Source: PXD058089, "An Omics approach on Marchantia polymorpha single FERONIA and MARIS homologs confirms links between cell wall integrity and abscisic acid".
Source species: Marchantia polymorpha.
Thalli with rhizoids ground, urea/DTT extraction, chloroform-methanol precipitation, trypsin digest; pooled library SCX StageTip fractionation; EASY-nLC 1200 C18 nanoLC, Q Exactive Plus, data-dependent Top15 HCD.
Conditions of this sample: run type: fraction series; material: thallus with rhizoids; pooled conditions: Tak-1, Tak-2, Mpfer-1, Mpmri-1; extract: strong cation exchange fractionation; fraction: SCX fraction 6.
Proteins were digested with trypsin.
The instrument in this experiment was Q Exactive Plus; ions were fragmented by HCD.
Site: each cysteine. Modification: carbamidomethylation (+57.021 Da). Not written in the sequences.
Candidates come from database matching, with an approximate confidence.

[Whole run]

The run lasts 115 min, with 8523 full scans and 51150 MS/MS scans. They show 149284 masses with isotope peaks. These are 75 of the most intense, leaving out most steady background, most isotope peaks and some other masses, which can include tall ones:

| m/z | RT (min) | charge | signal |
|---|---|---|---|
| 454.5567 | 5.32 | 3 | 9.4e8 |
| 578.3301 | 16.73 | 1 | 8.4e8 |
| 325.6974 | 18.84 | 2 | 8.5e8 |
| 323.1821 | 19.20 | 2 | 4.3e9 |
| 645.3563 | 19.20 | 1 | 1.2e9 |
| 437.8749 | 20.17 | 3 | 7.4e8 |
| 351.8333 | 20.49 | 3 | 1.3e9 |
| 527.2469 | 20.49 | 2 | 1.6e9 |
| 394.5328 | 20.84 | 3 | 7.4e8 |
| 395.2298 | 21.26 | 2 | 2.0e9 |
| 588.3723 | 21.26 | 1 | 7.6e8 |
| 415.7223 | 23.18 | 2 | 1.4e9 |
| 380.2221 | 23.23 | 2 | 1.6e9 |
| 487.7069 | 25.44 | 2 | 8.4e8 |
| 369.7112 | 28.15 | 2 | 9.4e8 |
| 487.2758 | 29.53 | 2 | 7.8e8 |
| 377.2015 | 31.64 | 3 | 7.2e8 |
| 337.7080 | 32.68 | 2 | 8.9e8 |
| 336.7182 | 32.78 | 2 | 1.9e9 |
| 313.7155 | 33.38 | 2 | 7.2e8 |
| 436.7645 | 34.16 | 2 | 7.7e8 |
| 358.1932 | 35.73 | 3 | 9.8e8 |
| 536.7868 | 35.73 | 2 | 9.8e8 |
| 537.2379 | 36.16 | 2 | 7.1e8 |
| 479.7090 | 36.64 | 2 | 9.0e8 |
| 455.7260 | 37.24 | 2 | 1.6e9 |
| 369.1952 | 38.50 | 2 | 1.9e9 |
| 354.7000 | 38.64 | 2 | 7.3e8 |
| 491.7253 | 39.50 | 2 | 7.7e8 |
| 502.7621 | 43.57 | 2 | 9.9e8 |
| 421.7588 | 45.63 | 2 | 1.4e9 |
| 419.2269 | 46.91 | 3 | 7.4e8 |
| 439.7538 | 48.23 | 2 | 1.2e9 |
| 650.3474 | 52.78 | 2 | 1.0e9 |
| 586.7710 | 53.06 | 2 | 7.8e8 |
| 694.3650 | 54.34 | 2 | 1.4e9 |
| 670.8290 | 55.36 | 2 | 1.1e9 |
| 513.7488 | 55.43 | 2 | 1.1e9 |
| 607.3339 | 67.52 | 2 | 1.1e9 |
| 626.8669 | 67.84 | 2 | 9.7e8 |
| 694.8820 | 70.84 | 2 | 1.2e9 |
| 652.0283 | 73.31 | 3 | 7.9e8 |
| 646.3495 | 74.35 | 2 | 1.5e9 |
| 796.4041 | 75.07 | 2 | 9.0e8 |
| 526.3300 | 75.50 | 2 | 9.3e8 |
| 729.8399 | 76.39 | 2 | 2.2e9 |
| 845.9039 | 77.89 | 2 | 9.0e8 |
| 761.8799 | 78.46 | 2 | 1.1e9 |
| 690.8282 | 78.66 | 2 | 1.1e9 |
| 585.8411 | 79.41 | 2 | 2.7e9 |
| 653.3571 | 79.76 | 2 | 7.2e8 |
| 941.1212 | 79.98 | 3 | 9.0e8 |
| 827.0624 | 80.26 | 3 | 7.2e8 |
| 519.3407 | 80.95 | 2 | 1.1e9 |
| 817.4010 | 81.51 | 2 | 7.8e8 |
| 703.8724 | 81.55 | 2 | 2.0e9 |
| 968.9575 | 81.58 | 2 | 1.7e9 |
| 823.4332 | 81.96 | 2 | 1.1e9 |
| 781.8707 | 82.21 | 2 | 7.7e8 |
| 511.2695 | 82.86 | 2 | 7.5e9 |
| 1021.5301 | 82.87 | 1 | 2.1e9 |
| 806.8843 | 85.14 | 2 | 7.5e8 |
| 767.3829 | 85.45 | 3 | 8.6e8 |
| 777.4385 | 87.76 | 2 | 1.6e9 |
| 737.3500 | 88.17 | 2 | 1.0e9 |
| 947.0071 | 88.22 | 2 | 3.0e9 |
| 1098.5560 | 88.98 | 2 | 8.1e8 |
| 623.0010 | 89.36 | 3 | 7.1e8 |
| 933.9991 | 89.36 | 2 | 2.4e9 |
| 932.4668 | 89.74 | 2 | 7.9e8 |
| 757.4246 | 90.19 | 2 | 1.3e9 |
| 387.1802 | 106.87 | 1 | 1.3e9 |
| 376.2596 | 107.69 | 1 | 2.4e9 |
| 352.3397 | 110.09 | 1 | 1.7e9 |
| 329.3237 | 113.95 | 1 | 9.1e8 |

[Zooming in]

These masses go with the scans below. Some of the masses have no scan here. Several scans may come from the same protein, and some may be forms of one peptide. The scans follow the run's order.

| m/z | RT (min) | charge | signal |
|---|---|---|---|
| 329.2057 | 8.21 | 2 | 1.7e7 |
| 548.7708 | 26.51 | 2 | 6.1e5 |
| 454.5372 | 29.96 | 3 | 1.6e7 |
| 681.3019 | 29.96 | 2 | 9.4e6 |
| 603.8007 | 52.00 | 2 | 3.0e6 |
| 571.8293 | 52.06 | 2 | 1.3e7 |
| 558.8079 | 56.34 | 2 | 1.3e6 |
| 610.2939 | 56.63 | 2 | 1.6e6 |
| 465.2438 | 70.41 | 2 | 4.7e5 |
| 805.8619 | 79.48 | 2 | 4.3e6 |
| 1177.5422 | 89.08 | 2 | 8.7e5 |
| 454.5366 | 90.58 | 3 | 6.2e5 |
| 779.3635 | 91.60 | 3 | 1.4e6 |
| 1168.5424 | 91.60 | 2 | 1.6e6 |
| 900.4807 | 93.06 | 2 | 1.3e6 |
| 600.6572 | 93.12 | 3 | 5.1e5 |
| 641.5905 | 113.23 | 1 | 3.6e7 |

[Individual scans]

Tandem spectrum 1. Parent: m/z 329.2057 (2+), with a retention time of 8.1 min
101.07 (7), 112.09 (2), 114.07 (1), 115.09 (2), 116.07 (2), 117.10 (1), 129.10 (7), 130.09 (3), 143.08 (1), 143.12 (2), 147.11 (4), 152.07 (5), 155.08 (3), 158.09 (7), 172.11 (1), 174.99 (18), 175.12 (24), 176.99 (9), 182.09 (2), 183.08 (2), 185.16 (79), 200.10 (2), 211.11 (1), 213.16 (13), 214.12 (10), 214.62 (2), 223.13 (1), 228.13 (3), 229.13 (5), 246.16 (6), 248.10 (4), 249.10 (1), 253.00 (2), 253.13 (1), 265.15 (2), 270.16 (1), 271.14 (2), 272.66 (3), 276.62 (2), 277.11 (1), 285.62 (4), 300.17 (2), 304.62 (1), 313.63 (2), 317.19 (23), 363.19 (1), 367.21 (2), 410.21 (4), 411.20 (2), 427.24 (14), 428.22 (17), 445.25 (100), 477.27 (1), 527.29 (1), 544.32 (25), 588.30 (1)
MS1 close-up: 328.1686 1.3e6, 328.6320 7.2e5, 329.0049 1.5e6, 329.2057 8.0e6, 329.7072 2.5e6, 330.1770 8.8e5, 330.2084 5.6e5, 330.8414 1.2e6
Candidate: IVAAGAR
Estimated confidence: less likely
From: Uncharacterized protein (AXG93_1712s1800, A0A176VYZ5), if the peptide is right
Fragment ions:
101.07 7 ?
112.09 2 Imm-R-NH3
114.07 1 ?
115.09 2 internal AA-CO
116.07 2 ?
117.10 1 ?
129.10 7 ?
130.09 3 ?
143.08 1 internal AA
143.12 2 ?
147.11 4 ?
152.07 5 ?
155.08 3 ?
158.09 7 y1-NH3
172.11 1 ?
174.99 18 ?
175.12 24 y1
176.99 9 ?
182.09 2 ?
183.08 2 ?
185.16 79 a2
200.10 2 internal AAG
211.11 1 ?
213.16 13 b2
214.12 10 ?
214.62 2 y5-NH3^2
223.13 1 y5^2
228.13 3 ?
229.13 5 y2-NH3
246.16 6 y2
248.10 4 ?
249.10 1 ?
253.00 2 ?
253.13 1 ?
265.15 2 ?
270.16 1 ?
271.14 2 internal AAGA
272.66 3 y6^2
276.62 2 ?
277.11 1 ?
285.62 4 ?
300.17 2 ?
304.62 1 ?
313.63 2 ?
317.19 23 ?
363.19 1 ?
367.21 2 ?
410.21 4 ?
411.20 2 ?
427.24 14 ?
428.22 17 y5-NH3
445.25 100 y5
477.27 1 ?
527.29 1 y6-NH3
544.32 25 y6
588.30 1 ?

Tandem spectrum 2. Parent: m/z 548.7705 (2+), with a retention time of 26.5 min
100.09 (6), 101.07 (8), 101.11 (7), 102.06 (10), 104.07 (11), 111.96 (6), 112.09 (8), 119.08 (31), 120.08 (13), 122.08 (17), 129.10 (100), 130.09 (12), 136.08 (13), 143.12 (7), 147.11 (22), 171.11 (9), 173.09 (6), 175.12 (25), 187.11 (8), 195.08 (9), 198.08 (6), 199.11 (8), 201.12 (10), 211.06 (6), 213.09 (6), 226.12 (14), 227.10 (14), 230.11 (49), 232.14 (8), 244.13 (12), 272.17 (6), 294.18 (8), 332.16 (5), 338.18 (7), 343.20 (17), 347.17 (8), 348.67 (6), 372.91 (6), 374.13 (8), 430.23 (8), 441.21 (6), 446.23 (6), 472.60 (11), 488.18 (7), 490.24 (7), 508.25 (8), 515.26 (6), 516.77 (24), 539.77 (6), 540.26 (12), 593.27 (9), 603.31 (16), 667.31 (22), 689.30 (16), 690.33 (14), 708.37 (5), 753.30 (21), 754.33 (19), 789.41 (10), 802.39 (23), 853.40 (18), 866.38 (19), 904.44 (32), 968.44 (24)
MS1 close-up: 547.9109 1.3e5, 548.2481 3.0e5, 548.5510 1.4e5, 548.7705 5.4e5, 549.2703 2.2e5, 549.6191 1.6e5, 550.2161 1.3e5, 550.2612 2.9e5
Candidate: KDVSPEM[+15.9949]FK
Estimated confidence: almost certain
From: Phosphomannomutase (Mp_3g15520, A0AAF6B146)
Fragment ions:
100.09 6 ?
101.07 8 ?
101.11 7 a1
102.06 10 Imm-E
104.07 11 ?
111.96 6 ?
112.09 8 ?
119.08 31 ?
120.08 13 Imm-F
122.08 17 ?
129.10 100 y1-H2O
130.09 12 y1-NH3
136.08 13 ?
143.12 7 ?
147.11 22 y1
171.11 9 ?
173.09 6 ?
175.12 25 ?
187.11 8 ?
195.08 9 ?
198.08 6 ?
199.11 8 ?
201.12 10 ?
211.06 6 ?
213.09 6 ?
226.12 14 b2-H2O
227.10 14 b2-NH3
230.11 49 ?
232.14 8 ?
244.13 12 b2
272.17 6 ?
294.18 8 y2
332.16 5 ?
338.18 7 ?
343.20 17 b3
347.17 8 ?
348.67 6 ?
372.91 6 ?
374.13 8 internal PEM[+15.9949]
430.23 8 b4
441.21 6 y3
446.23 6 ?
472.60 11 ?
488.18 7 ?
490.24 7 ?
508.25 8 ?
515.26 6 ?
516.77 24 p-CH4SO^2
539.77 6 p-H2O^2
540.26 12 p-NH3^2
593.27 9 ?
603.31 16 y5-CH4SO
667.31 22 y5
689.30 16 ?
690.33 14 ?
708.37 5 ?
753.30 21 ?
754.33 19 y6
789.41 10 y7-CH4SO
802.39 23 ?
853.40 18 y7
866.38 19 ?
904.44 32 y8-CH4SO
968.44 24 y8
Looks chimeric with: TQICM[+15.9949]VGDR [z=2] - y1 (175.12); b2 (230.11); y3 (347.17); y4 (446.23); y5 (593.27); y6 (753.30); y7 (866.38)

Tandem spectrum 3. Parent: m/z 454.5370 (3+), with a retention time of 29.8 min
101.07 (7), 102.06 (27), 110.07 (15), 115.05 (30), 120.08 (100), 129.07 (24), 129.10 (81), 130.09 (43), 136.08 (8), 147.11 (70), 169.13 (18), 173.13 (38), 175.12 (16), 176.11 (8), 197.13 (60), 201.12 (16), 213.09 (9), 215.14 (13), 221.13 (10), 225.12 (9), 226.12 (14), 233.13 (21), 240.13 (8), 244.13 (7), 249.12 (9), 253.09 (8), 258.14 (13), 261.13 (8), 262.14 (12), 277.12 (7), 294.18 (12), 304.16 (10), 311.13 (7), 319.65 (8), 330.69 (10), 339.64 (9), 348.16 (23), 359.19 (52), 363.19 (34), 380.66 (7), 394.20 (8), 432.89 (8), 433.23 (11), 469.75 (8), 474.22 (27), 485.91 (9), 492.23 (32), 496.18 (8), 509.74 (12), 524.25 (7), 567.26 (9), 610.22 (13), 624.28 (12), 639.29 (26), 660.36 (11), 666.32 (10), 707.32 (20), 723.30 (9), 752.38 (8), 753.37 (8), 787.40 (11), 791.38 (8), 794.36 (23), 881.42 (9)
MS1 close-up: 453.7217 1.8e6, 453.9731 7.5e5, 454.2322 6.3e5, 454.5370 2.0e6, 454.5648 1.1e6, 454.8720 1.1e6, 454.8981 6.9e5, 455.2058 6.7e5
Candidate: GGNDHEIFESEK
Estimated confidence: almost certain
From: Phosphomannomutase (Mp_3g15520, A0AAF6B146)
Fragment ions:
101.07 7 ?
102.06 27 Imm-E
110.07 15 Imm-H
115.05 30 b2
120.08 100 Imm-F
129.07 24 ?
129.10 81 y1-H2O
130.09 43 y1-NH3
136.08 8 ?
147.11 70 y1
169.13 18 ?
173.13 38 ?
175.12 16 ?
176.11 8 ?
197.13 60 ?
201.12 16 ?
213.09 9 ?
215.14 13 ?
221.13 10 ?
225.12 9 ?
226.12 14 ?
233.13 21 ?
240.13 8 ?
244.13 7 ?
249.12 9 ?
253.09 8 ?
258.14 13 y2-H2O
261.13 8 ?
262.14 12 ?
277.12 7 ?
294.18 12 ?
304.16 10 ?
311.13 7 ?
319.65 8 ?
330.69 10 ?
339.64 9 ?
348.16 23 ?
359.19 52 ?
363.19 34 y3
380.66 7 ?
394.20 8 ?
432.89 8 ?
433.23 11 ?
469.75 8 ?
474.22 27 y4-H2O
485.91 9 ?
492.23 32 y4
496.18 8 internal NDHE
509.74 12 y8^2
524.25 7 ?
567.26 9 y9^2
610.22 13 b6
624.28 12 y10^2
639.29 26 y5
660.36 11 ?
666.32 10 ?
707.32 20 ?
723.30 9 b7
752.38 8 y6
753.37 8 ?
787.40 11 ?
791.38 8 ?
794.36 23 ?
881.42 9 y7

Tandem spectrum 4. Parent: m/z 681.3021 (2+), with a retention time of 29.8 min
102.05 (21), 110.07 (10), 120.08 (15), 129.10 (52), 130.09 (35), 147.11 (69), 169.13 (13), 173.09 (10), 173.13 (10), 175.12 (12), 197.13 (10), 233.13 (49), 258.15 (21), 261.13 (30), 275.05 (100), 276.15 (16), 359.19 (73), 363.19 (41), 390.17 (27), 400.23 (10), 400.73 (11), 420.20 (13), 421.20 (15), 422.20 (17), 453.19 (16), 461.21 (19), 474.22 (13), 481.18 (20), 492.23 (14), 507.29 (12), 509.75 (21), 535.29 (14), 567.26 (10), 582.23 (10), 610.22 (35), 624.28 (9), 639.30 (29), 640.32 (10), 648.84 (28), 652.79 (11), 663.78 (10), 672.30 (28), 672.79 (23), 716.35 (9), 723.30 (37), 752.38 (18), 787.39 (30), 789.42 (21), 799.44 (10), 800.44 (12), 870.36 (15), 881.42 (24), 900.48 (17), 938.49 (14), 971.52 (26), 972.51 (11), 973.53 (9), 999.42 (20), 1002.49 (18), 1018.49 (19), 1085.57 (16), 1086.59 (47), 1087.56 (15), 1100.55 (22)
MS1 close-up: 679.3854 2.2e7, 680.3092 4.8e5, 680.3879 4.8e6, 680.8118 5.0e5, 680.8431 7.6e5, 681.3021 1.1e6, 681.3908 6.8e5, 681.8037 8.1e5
Same neutral mass as scan 3, at another charge and at about the same time. Recurring here: that scan's y3, y4, y5, y6, y7, y8^2, y9^2 and y10^2.
Candidate: GGNDHEIFESEK
Estimated confidence: almost certain
From: Phosphomannomutase (Mp_3g15520, A0AAF6B146)
Fragment ions:
102.05 21 Imm-E
110.07 10 Imm-H
120.08 15 Imm-F
129.10 52 y1-H2O
130.09 35 y1-NH3
147.11 69 y1
169.13 13 ?
173.09 10 ?
173.13 10 ?
175.12 12 ?
197.13 10 ?
233.13 49 ?
258.15 21 ?
261.13 30 ?
275.05 100 ?
276.15 16 y2
359.19 73 ?
363.19 41 y3
390.17 27 ?
400.23 10 ?
400.73 11 ?
420.20 13 ?
421.20 15 ?
422.20 17 ?
453.19 16 a5
461.21 19 ?
474.22 13 y4-H2O
481.18 20 b5
492.23 14 y4
507.29 12 ?
509.75 21 y8^2
535.29 14 ?
567.26 10 y9^2
582.23 10 a6
610.22 35 b6
624.28 9 y10^2
639.30 29 y5
640.32 10 ?
648.84 28 ?
652.79 11 y11^2
663.78 10 ?
672.30 28 p-H2O^2
672.79 23 p-NH3^2
716.35 9 ?
723.30 37 b7
752.38 18 y6
787.39 30 ?
789.42 21 ?
799.44 10 ?
800.44 12 ?
870.36 15 b8
881.42 24 y7
900.48 17 ?
938.49 14 ?
971.52 26 ?
972.51 11 ?
973.53 9 ?
999.42 20 b9
1002.49 18 ?
1018.49 19 y8
1085.57 16 ?
1086.59 47 ?
1087.56 15 ?
1100.55 22 ?

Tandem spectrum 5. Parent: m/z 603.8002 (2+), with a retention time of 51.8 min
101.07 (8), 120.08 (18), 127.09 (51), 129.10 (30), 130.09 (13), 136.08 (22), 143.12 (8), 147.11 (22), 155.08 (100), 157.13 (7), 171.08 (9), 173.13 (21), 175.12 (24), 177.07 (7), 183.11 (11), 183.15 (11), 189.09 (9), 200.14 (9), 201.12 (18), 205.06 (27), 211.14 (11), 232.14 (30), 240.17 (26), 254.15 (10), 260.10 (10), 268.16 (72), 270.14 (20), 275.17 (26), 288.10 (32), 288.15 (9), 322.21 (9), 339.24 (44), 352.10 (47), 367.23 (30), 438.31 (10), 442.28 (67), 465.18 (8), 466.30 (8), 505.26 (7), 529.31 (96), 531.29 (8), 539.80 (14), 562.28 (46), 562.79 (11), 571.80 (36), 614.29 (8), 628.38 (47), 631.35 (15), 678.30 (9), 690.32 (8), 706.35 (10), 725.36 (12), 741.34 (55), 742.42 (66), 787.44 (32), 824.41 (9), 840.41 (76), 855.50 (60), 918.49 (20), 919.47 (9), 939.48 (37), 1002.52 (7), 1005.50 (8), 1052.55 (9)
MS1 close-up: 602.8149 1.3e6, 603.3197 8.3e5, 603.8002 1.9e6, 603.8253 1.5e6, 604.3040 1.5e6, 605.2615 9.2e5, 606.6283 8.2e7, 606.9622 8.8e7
Candidate: M[+15.9949]GM[+15.9949]LNVSPIGR
Estimated confidence: almost certain
From: Phosphomannomutase (Mp_3g15520, A0AAF6B146)
Fragment ions:
101.07 8 ?
120.08 18 ?
127.09 51 ?
129.10 30 ?
130.09 13 ?
136.08 22 ?
143.12 8 ?
147.11 22 ?
155.08 100 ?
157.13 7 ?
171.08 9 ?
173.13 21 ?
175.12 24 y1
177.07 7 a2
183.11 11 ?
183.15 11 ?
189.09 9 ?
200.14 9 ?
201.12 18 ?
205.06 27 b2
211.14 11 ?
232.14 30 y2
240.17 26 ?
254.15 10 ?
260.10 10 ?
268.16 72 internal PIG
270.14 20 ?
275.17 26 ?
288.10 32 b3-CH4SO
288.15 9 ?
322.21 9 ?
339.24 44 ?
352.10 47 b3
367.23 30 ?
438.31 10 ?
442.28 67 y4
465.18 8 b4
466.30 8 ?
505.26 7 ?
529.31 96 y5
531.29 8 ?
539.80 14 ?
562.28 46 ?
562.79 11 ?
571.80 36 p-CH4SO^2
614.29 8 b6-CH4SO
628.38 47 y6
631.35 15 ?
678.30 9 b6
690.32 8 ?
706.35 10 ?
725.36 12 ?
741.34 55 ?
742.42 66 y7
787.44 32 ?
824.41 9 ?
840.41 76 ?
855.50 60 y8
918.49 20 ?
919.47 9 ?
939.48 37 ?
1002.52 7 ?
1005.50 8 ?
1052.55 9 ?

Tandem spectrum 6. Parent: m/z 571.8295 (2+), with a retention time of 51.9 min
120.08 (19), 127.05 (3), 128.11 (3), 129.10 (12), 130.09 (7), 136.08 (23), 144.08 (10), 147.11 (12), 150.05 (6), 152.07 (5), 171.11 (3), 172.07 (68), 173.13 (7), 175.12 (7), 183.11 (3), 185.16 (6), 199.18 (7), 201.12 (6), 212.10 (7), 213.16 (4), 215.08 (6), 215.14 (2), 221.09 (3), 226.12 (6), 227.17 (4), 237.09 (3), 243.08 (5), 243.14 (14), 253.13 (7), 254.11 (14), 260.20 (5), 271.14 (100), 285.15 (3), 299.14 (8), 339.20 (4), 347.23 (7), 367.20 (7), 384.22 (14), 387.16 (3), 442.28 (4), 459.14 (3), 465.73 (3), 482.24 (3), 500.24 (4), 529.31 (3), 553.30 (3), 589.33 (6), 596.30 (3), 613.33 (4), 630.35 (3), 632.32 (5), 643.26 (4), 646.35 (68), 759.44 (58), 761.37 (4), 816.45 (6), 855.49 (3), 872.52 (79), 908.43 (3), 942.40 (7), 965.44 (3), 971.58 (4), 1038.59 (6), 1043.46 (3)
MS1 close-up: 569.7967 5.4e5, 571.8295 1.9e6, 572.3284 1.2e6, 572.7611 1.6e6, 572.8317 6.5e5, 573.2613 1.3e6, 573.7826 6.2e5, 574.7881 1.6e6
Candidate: NGVLIGNQSLK
Estimated confidence: almost certain
From: Phosphomannomutase (Mp_3g15520, A0AAF6B146)
Fragment ions:
120.08 19 ?
127.05 3 ?
128.11 3 ?
129.10 12 y1-H2O
130.09 7 y1-NH3
136.08 23 ?
144.08 10 a2
147.11 12 y1
150.05 6 ?
152.07 5 ?
171.11 3 internal IG
172.07 68 b2
173.13 7 internal SL-CO
175.12 7 ?
183.11 3 internal SL-H2O
185.16 6 internal VL-CO
199.18 7 internal LI-CO
201.12 6 internal SL
212.10 7 ?
213.16 4 internal VL
215.08 6 ?
215.14 2 ?
221.09 3 ?
226.12 6 ?
227.17 4 internal LI
237.09 3 ?
243.08 5 ?
243.14 14 a3
253.13 7 b3-H2O
254.11 14 b3-NH3
260.20 5 y2
271.14 100 b3
285.15 3 internal IGN
299.14 8 ?
339.20 4 ?
347.23 7 y3
367.20 7 b4-NH3
384.22 14 b4
387.16 3 internal GNQS
442.28 4 ?
459.14 3 ?
465.73 3 ?
482.24 3 ?
500.24 4 ?
529.31 3 ?
553.30 3 ?
589.33 6 y5
596.30 3 ?
613.33 4 ?
630.35 3 ?
632.32 5 ?
643.26 4 ?
646.35 68 y6
759.44 58 y7
761.37 4 ?
816.45 6 ?
855.49 3 y8-NH3
872.52 79 y8
908.43 3 ?
942.40 7 ?
965.44 3 ?
971.58 4 y9
1038.59 6 ?
1043.46 3 ?

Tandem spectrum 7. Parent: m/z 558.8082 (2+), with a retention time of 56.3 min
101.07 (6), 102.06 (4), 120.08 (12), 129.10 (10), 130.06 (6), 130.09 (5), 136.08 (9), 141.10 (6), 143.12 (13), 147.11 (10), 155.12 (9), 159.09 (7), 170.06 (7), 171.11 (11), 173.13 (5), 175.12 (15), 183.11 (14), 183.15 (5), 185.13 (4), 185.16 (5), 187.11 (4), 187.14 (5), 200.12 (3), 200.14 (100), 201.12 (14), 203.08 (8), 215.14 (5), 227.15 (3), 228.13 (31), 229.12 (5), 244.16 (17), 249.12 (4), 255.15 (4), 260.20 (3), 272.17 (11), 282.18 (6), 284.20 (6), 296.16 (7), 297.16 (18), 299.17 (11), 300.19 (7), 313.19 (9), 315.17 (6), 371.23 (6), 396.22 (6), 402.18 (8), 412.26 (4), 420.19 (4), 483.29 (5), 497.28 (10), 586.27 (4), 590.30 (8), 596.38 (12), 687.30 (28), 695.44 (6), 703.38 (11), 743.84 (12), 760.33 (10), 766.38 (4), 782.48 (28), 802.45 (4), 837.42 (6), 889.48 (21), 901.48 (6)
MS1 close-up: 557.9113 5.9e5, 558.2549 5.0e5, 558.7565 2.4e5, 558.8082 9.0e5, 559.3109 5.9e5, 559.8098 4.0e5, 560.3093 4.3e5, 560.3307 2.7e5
Candidate: unidentified

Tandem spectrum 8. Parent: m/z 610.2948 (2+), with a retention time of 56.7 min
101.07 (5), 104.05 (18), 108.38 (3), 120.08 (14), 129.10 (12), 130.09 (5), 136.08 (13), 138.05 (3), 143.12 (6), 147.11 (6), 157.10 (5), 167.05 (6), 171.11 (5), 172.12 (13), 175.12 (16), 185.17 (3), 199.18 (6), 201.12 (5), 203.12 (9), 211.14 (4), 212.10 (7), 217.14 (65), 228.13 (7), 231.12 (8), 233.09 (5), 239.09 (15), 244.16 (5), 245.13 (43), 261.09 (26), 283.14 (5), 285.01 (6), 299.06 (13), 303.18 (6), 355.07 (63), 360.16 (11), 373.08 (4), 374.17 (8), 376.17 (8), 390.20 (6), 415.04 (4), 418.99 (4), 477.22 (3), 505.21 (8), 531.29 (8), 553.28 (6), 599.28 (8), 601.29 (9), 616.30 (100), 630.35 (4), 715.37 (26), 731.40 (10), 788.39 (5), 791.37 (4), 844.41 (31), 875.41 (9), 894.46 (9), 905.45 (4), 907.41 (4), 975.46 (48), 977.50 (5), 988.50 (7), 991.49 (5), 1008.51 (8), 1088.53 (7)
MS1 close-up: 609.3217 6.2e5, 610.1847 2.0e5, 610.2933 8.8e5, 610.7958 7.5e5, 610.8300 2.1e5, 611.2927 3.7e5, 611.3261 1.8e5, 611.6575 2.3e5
Candidate: MLMEVPESQR
Estimated confidence: almost certain
From: LOB domain-containing protein (Mp_7g17250, A0AAF6C0Q0)
Fragment ions:
101.07 5 Imm-Q
104.05 18 Imm-M
108.38 3 ?
120.08 14 ?
129.10 12 ?
130.09 5 ?
136.08 13 ?
138.05 3 ?
143.12 6 ?
147.11 6 ?
157.10 5 ?
167.05 6 ?
171.11 5 ?
172.12 13 ?
175.12 16 y1
185.17 3 ?
199.18 6 ?
201.12 5 ?
203.12 9 ?
211.14 4 ?
212.10 7 ?
217.14 65 a2
228.13 7 ?
231.12 8 ?
233.09 5 internal ME-CO
239.09 15 ?
244.16 5 ?
245.13 43 b2
261.09 26 internal ME
283.14 5 ?
285.01 6 ?
299.06 13 ?
303.18 6 y2
355.07 63 ?
360.16 11 internal MEV
373.08 4 ?
374.17 8 internal LME
376.17 8 b3
390.20 6 y3
415.04 4 ?
418.99 4 ?
477.22 3 a4
505.21 8 b4
531.29 8 ?
553.28 6 ?
599.28 8 y5-NH3
601.29 9 p-H2O^2
616.30 100 y5
630.35 4 ?
715.37 26 y6
731.40 10 ?
788.39 5 ?
791.37 4 ?
844.41 31 y7
875.41 9 ?
894.46 9 ?
905.45 4 ?
907.41 4 ?
975.46 48 y8
977.50 5 ?
988.50 7 ?
991.49 5 ?
1008.51 8 ?
1088.53 7 y9

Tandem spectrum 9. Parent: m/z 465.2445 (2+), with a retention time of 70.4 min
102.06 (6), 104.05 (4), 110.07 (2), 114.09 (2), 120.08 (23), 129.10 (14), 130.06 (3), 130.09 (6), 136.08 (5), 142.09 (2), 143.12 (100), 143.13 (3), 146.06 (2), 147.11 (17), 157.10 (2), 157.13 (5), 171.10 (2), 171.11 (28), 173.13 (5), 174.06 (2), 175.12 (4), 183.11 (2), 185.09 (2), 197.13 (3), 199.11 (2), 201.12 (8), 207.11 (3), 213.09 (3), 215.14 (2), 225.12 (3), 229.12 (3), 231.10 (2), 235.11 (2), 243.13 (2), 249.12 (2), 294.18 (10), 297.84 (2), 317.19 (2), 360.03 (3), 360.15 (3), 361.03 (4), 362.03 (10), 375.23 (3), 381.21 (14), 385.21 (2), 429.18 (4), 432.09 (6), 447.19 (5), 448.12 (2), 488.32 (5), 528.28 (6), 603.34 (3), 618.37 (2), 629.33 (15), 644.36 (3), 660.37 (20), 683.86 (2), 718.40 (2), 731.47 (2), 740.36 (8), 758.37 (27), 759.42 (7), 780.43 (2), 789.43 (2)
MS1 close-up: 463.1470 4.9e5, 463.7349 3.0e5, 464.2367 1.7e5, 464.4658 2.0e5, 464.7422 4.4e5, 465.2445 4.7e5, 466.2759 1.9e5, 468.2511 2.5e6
Candidate: GLETFSFK isolated at M+1
Estimated confidence: almost certain
From: Uncharacterized protein (AXG93_194s1060, A0A176VJQ7)
Fragment ions:
102.06 6 Imm-E
104.05 4 ?
110.07 2 ?
114.09 2 ?
120.08 23 Imm-F
129.10 14 y1-H2O
130.06 3 ?
130.09 6 y1-NH3
136.08 5 ?
142.09 2 ?
143.12 100 a2
143.13 3 ?
146.06 2 ?
147.11 17 y1
157.10 2 ?
157.13 5 ?
171.10 2 ?
171.11 28 b2
173.13 5 ?
174.06 2 ?
175.12 4 ?
183.11 2 ?
185.09 2 ?
197.13 3 ?
199.11 2 ?
201.12 8 ?
207.11 3 internal FS-CO
213.09 3 internal ET-H2O
215.14 2 internal LE-CO
225.12 3 internal LE-H2O
229.12 3 ?
231.10 2 internal ET
235.11 2 internal FS
243.13 2 internal LE
249.12 2 internal TF
294.18 10 y2
297.84 2 ?
317.19 2 ?
360.03 3 ?
360.15 3 ?
361.03 4 ?
362.03 10 ?
375.23 3 ?
381.21 14 y3
385.21 2 ?
429.18 4 ?
432.09 6 ?
447.19 5 ?
448.12 2 ?
488.32 5 ?
528.28 6 y4
603.34 3 ?
618.37 2 ?
629.33 15 y5
644.36 3 ?
660.37 20 ?
683.86 2 ?
718.40 2 ?
731.47 2 ?
740.36 8 y6-H2O
758.37 27 y6
759.42 7 ?
780.43 2 ?
789.43 2 ?

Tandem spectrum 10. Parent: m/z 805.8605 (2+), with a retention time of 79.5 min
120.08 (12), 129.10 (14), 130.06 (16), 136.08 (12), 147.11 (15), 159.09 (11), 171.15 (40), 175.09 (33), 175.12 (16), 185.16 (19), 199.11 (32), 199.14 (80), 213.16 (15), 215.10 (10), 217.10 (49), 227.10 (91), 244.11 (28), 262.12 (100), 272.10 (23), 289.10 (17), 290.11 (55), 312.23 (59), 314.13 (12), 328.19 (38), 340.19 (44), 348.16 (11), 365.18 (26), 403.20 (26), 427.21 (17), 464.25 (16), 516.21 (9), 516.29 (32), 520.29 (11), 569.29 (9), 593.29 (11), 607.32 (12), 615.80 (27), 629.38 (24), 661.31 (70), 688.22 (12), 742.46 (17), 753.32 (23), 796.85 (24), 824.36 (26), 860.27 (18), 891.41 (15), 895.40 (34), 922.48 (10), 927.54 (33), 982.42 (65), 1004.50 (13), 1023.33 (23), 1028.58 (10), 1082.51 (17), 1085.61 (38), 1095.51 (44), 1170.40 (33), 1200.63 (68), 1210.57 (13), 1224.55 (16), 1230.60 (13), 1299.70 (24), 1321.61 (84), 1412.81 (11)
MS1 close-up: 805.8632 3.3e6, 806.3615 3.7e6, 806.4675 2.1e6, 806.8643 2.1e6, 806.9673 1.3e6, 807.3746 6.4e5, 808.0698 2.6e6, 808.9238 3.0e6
Candidate: unknown
A peptide near this m/z would explain some peaks: VVLVDGTGQIIINNR [z=2] - y1 (175.12); b2 (199.14); b3 (312.23); y3 (403.20); y4 (516.29); y5 (629.38); y6 (742.46); y8 (927.54); y9 (1028.58); y10 (1085.61); y11 (1200.63); y12 (1299.70)

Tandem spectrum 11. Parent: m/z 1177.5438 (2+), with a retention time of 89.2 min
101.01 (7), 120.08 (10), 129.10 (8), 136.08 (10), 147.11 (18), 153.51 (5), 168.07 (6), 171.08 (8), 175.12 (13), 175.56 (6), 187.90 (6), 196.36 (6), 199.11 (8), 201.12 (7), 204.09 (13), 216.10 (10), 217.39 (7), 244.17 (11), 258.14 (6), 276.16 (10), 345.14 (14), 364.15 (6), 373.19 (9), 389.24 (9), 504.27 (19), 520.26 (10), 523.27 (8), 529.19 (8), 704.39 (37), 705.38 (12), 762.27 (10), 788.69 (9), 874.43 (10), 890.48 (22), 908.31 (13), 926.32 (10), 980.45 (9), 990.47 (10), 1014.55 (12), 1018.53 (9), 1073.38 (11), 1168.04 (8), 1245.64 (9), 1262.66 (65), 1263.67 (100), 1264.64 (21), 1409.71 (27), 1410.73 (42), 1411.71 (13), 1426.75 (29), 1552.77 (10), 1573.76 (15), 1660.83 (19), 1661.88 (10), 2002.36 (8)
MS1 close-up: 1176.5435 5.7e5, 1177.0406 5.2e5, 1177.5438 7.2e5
Candidate: TNESNM[+15.9949]SYFPFQSVSLDIEK isolated at M+2
Estimated confidence: almost certain
From: DNA-directed RNA polymerase subunit alpha (rpoA, P06270)
Fragment ions:
101.01 7 ?
120.08 10 Imm-F
129.10 8 y1-H2O
136.08 10 Imm-Y
147.11 18 y1
153.51 5 ?
168.07 6 ?
171.08 8 ?
175.12 13 ?
175.56 6 ?
187.90 6 ?
196.36 6 ?
199.11 8 ?
201.12 7 internal SL
204.09 13 ?
216.10 10 b2
217.39 7 ?
244.17 11 ?
258.14 6 y2-H2O
276.16 10 y2
345.14 14 b3
364.15 6 ?
373.19 9 internal PFQ
389.24 9 y3
504.27 19 y4
520.26 10 ?
523.27 8 ?
529.19 8 b5-NH3
704.39 37 y6
705.38 12 ?
762.27 10 b7-H2O
788.69 9 ?
874.43 10 ?
890.48 22 y8
908.31 13 ?
926.32 10 b8-NH3
980.45 9 ?
990.47 10 ?
1014.55 12 ?
1018.53 9 y9
1073.38 11 b9-NH3
1168.04 8 p-NH3^2
1245.64 9 y11-NH3
1262.66 65 y11
1263.67 100 y11 isotope
1264.64 21 ?
1409.71 27 y12
1410.73 42 ?
1411.71 13 ?
1426.75 29 ?
1552.77 10 ?
1573.76 15 ?
1660.83 19 ?
1661.88 10 ?
2002.36 8 ?

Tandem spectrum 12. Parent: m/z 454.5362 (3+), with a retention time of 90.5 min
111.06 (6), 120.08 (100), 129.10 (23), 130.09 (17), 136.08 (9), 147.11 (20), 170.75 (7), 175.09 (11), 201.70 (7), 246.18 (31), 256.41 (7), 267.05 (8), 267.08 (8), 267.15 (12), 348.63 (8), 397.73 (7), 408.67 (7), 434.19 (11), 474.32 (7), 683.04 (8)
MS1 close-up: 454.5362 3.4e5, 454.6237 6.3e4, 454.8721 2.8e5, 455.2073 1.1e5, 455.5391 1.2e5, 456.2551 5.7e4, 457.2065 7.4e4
Candidate: unknown

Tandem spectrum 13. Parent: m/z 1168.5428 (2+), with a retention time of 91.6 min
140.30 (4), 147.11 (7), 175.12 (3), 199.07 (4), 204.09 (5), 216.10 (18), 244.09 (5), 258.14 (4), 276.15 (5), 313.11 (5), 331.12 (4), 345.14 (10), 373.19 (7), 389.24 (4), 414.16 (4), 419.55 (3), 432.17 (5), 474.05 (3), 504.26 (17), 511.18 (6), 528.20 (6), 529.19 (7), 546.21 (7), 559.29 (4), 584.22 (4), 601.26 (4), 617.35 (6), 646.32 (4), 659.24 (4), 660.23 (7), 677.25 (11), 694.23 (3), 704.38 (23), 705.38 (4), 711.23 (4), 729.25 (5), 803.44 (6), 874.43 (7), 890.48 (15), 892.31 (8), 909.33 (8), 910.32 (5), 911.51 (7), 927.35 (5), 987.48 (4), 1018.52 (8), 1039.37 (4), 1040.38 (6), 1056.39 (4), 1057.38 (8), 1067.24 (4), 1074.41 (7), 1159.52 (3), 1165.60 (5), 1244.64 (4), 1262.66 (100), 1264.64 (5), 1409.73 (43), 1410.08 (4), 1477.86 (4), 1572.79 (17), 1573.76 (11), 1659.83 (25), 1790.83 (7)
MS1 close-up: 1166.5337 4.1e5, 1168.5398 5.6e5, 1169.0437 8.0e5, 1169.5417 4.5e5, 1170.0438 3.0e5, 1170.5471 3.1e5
Candidate: TNESNMSYFPFQSVSLDIEK
Estimated confidence: almost certain
From: DNA-directed RNA polymerase subunit alpha (rpoA, P06270)
Fragment ions:
140.30 4 ?
147.11 7 y1
175.12 3 ?
199.07 4 b2-NH3
204.09 5 ?
216.10 18 b2
244.09 5 internal NE
258.14 4 y2-H2O
276.15 5 y2
313.11 5 ?
331.12 4 internal NES
345.14 10 b3
373.19 7 internal PFQ
389.24 4 y3
414.16 4 b4-H2O
419.55 3 ?
432.17 5 b4
474.05 3 ?
504.26 17 y4
511.18 6 ?
528.20 6 b5-H2O
529.19 7 b5-NH3
546.21 7 b5
559.29 4 internal PFQSV
584.22 4 ?
601.26 4 ?
617.35 6 y5
646.32 4 internal PFQSVS
659.24 4 b6-H2O
660.23 7 b6-NH3
677.25 11 b6
694.23 3 ?
704.38 23 y6
705.38 4 y12^2
711.23 4 ?
729.25 5 ?
803.44 6 y7
874.43 7 ?
890.48 15 y8
892.31 8 ?
909.33 8 b8-H2O
910.32 5 b8-NH3
911.51 7 ?
927.35 5 b8
987.48 4 y17-H2O^2
1018.52 8 y9
1039.37 4 ?
1040.38 6 ?
1056.39 4 b9-H2O
1057.38 8 b9-NH3
1067.24 4 ?
1074.41 7 b9
1159.52 3 p-H2O^2
1165.60 5 y10
1244.64 4 y11-H2O
1262.66 100 y11
1264.64 5 ?
1409.73 43 y12
1410.08 4 ?
1477.86 4 ?
1572.79 17 y13
1573.76 11 ?
1659.83 25 y14
1790.83 7 ?

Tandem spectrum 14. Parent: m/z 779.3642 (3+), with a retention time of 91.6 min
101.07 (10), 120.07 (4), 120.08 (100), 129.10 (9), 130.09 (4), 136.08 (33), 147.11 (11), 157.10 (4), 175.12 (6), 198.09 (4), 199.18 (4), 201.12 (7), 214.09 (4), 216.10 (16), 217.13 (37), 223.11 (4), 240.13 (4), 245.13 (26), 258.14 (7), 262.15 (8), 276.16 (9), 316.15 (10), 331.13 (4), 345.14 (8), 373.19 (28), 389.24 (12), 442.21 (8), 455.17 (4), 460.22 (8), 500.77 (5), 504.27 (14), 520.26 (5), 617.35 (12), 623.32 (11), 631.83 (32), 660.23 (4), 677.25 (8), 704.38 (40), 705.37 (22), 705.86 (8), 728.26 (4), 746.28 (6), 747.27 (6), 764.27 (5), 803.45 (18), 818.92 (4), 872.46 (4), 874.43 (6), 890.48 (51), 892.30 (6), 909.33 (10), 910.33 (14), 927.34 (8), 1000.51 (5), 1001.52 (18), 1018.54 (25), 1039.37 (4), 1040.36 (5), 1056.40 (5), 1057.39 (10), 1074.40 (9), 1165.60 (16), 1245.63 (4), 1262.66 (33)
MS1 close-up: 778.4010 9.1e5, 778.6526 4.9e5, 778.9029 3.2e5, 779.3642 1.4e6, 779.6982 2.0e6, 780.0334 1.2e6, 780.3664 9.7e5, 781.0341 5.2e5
The same neutral mass as scan 13, in a different charge state and at about the same time. The peaks in common include scan 13's y5, y6, y7, y8, y9, y10, y11 and y12^2.
Candidate: TNESNMSYFPFQSVSLDIEK
Estimated confidence: almost certain
From: DNA-directed RNA polymerase subunit alpha (rpoA, P06270)
Fragment ions:
101.07 10 Imm-Q
120.07 4 ?
120.08 100 Imm-F
129.10 9 y1-H2O
130.09 4 y1-NH3
136.08 33 Imm-Y
147.11 11 y1
157.10 4 ?
175.12 6 ?
198.09 4 b2-H2O
199.18 4 ?
201.12 7 internal SL
214.09 4 ?
216.10 16 b2
217.13 37 internal FP-CO
223.11 4 ?
240.13 4 ?
245.13 26 internal FP
258.14 7 y2-H2O
262.15 8 ?
276.16 9 y2
316.15 10 internal SLD
331.13 4 internal NES
345.14 8 b3
373.19 28 internal PFQ
389.24 12 y3
442.21 8 ?
455.17 4 ?
460.22 8 internal PFQS
500.77 5 y9-H2O^2
504.27 14 y4
520.26 5 ?
617.35 12 y5
623.32 11 y11-NH3^2
631.83 32 y11^2
660.23 4 b6-NH3
677.25 8 b6
704.38 40 y6
705.37 22 y12^2
705.86 8 ?
728.26 4 ?
746.28 6 b7-H2O
747.27 6 b7-NH3
764.27 5 ?
803.45 18 y7
818.92 4 ?
872.46 4 y8-H2O
874.43 6 ?
890.48 51 y8
892.30 6 ?
909.33 10 b8-H2O
910.33 14 b8-NH3
927.34 8 b8
1000.51 5 ?
1001.52 18 y9-NH3
1018.54 25 y9
1039.37 4 ?
1040.36 5 ?
1056.40 5 b9-H2O
1057.39 10 b9-NH3
1074.40 9 b9
1165.60 16 y10
1245.63 4 y11-NH3
1262.66 33 y11

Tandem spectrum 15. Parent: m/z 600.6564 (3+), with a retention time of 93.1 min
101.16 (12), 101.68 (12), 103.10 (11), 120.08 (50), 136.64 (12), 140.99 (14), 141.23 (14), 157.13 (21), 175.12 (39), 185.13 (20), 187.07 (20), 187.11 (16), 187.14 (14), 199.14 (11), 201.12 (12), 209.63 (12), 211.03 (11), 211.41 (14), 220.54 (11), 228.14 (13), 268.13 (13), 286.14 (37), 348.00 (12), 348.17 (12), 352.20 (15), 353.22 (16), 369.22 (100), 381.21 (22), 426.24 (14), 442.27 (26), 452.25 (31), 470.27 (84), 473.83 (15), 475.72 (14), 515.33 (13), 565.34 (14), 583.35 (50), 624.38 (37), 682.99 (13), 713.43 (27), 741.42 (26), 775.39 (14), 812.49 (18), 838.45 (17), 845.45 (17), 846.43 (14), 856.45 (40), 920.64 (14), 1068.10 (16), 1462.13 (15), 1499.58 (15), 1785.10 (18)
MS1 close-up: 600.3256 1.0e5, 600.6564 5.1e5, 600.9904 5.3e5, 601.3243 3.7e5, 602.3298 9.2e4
Candidate: EGVIALFDVDGTLTPPR
Estimated confidence: almost certain
From: Phosphomannomutase (Mp_3g15520, A0AAF6B146)
Fragment ions:
101.16 12 ?
101.68 12 ?
103.10 11 ?
120.08 50 Imm-F
136.64 12 ?
140.99 14 ?
141.23 14 ?
157.13 21 internal IA-CO
175.12 39 y1
185.13 20 internal IA
187.07 20 b2
187.11 16 ?
187.14 14 ?
199.14 11 ?
201.12 12 ?
209.63 12 ?
211.03 11 ?
211.41 14 ?
220.54 11 ?
228.14 13 ?
268.13 13 b3-H2O
286.14 37 b3
348.00 12 ?
348.17 12 ?
352.20 15 y3-NH3
353.22 16 ?
369.22 100 y3
381.21 22 b4-H2O
426.24 14 ?
442.27 26 ?
452.25 31 b5-H2O
470.27 84 b5
473.83 15 ?
475.72 14 ?
515.33 13 ?
565.34 14 b6-H2O
583.35 50 b6
624.38 37 ?
682.99 13 ?
713.43 27 ?
741.42 26 y7
775.39 14 ?
812.49 18 ?
838.45 17 y8-H2O
845.45 17 b8
846.43 14 ?
856.45 40 y8
920.64 14 ?
1068.10 16 ?
1462.13 15 ?
1499.58 15 ?
1785.10 18 ?

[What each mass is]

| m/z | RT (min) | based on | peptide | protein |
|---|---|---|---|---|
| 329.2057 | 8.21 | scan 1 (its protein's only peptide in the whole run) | IVAAGAR (only a guess) | Uncharacterized protein (A0A176VYZ5), if the peptide is right (rests on one peptide) |
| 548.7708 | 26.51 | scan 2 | KDVSPEM[+15.9949]FK | Phosphomannomutase (A0AAF6B146) |
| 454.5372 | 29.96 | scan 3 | GGNDHEIFESEK | Phosphomannomutase (A0AAF6B146) |
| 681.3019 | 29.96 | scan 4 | GGNDHEIFESEK | Phosphomannomutase (A0AAF6B146) |
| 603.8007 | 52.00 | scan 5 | M[+15.9949]GM[+15.9949]LNVSPIGR | Phosphomannomutase (A0AAF6B146) |
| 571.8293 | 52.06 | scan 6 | NGVLIGNQSLK | Phosphomannomutase (A0AAF6B146) |
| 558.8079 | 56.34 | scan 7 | not assigned | - |
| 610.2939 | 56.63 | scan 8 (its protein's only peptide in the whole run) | MLMEVPESQR | LOB domain-containing protein (A0AAF6C0Q0) (rests on one peptide) |
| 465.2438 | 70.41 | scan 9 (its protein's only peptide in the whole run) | GLETFSFK isolated at M+1 | Uncharacterized protein (A0A176VJQ7) (rests on one peptide) |
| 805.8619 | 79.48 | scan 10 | not assigned | - |
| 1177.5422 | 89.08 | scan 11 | TNESNM[+15.9949]SYFPFQSVSLDIEK isolated at M+2 | rpoA |
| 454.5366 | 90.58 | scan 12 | not assigned | - |
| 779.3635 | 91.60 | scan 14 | TNESNMSYFPFQSVSLDIEK | rpoA |
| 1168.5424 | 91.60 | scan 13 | TNESNMSYFPFQSVSLDIEK | rpoA |
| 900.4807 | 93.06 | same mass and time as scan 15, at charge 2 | EGVIALFDVDGTLTPPR | Phosphomannomutase (A0AAF6B146) |
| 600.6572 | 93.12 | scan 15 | EGVIALFDVDGTLTPPR | Phosphomannomutase (A0AAF6B146) |
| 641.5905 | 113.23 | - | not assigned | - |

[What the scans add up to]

- Scans 2, 3, 4, 5, 6 and 15: 5 peptides of Phosphomannomutase (Mp_3g15520, A0AAF6B146). These scans cover residues 56-81, 129-139, 175-185 and 264-275 of its 296 residues.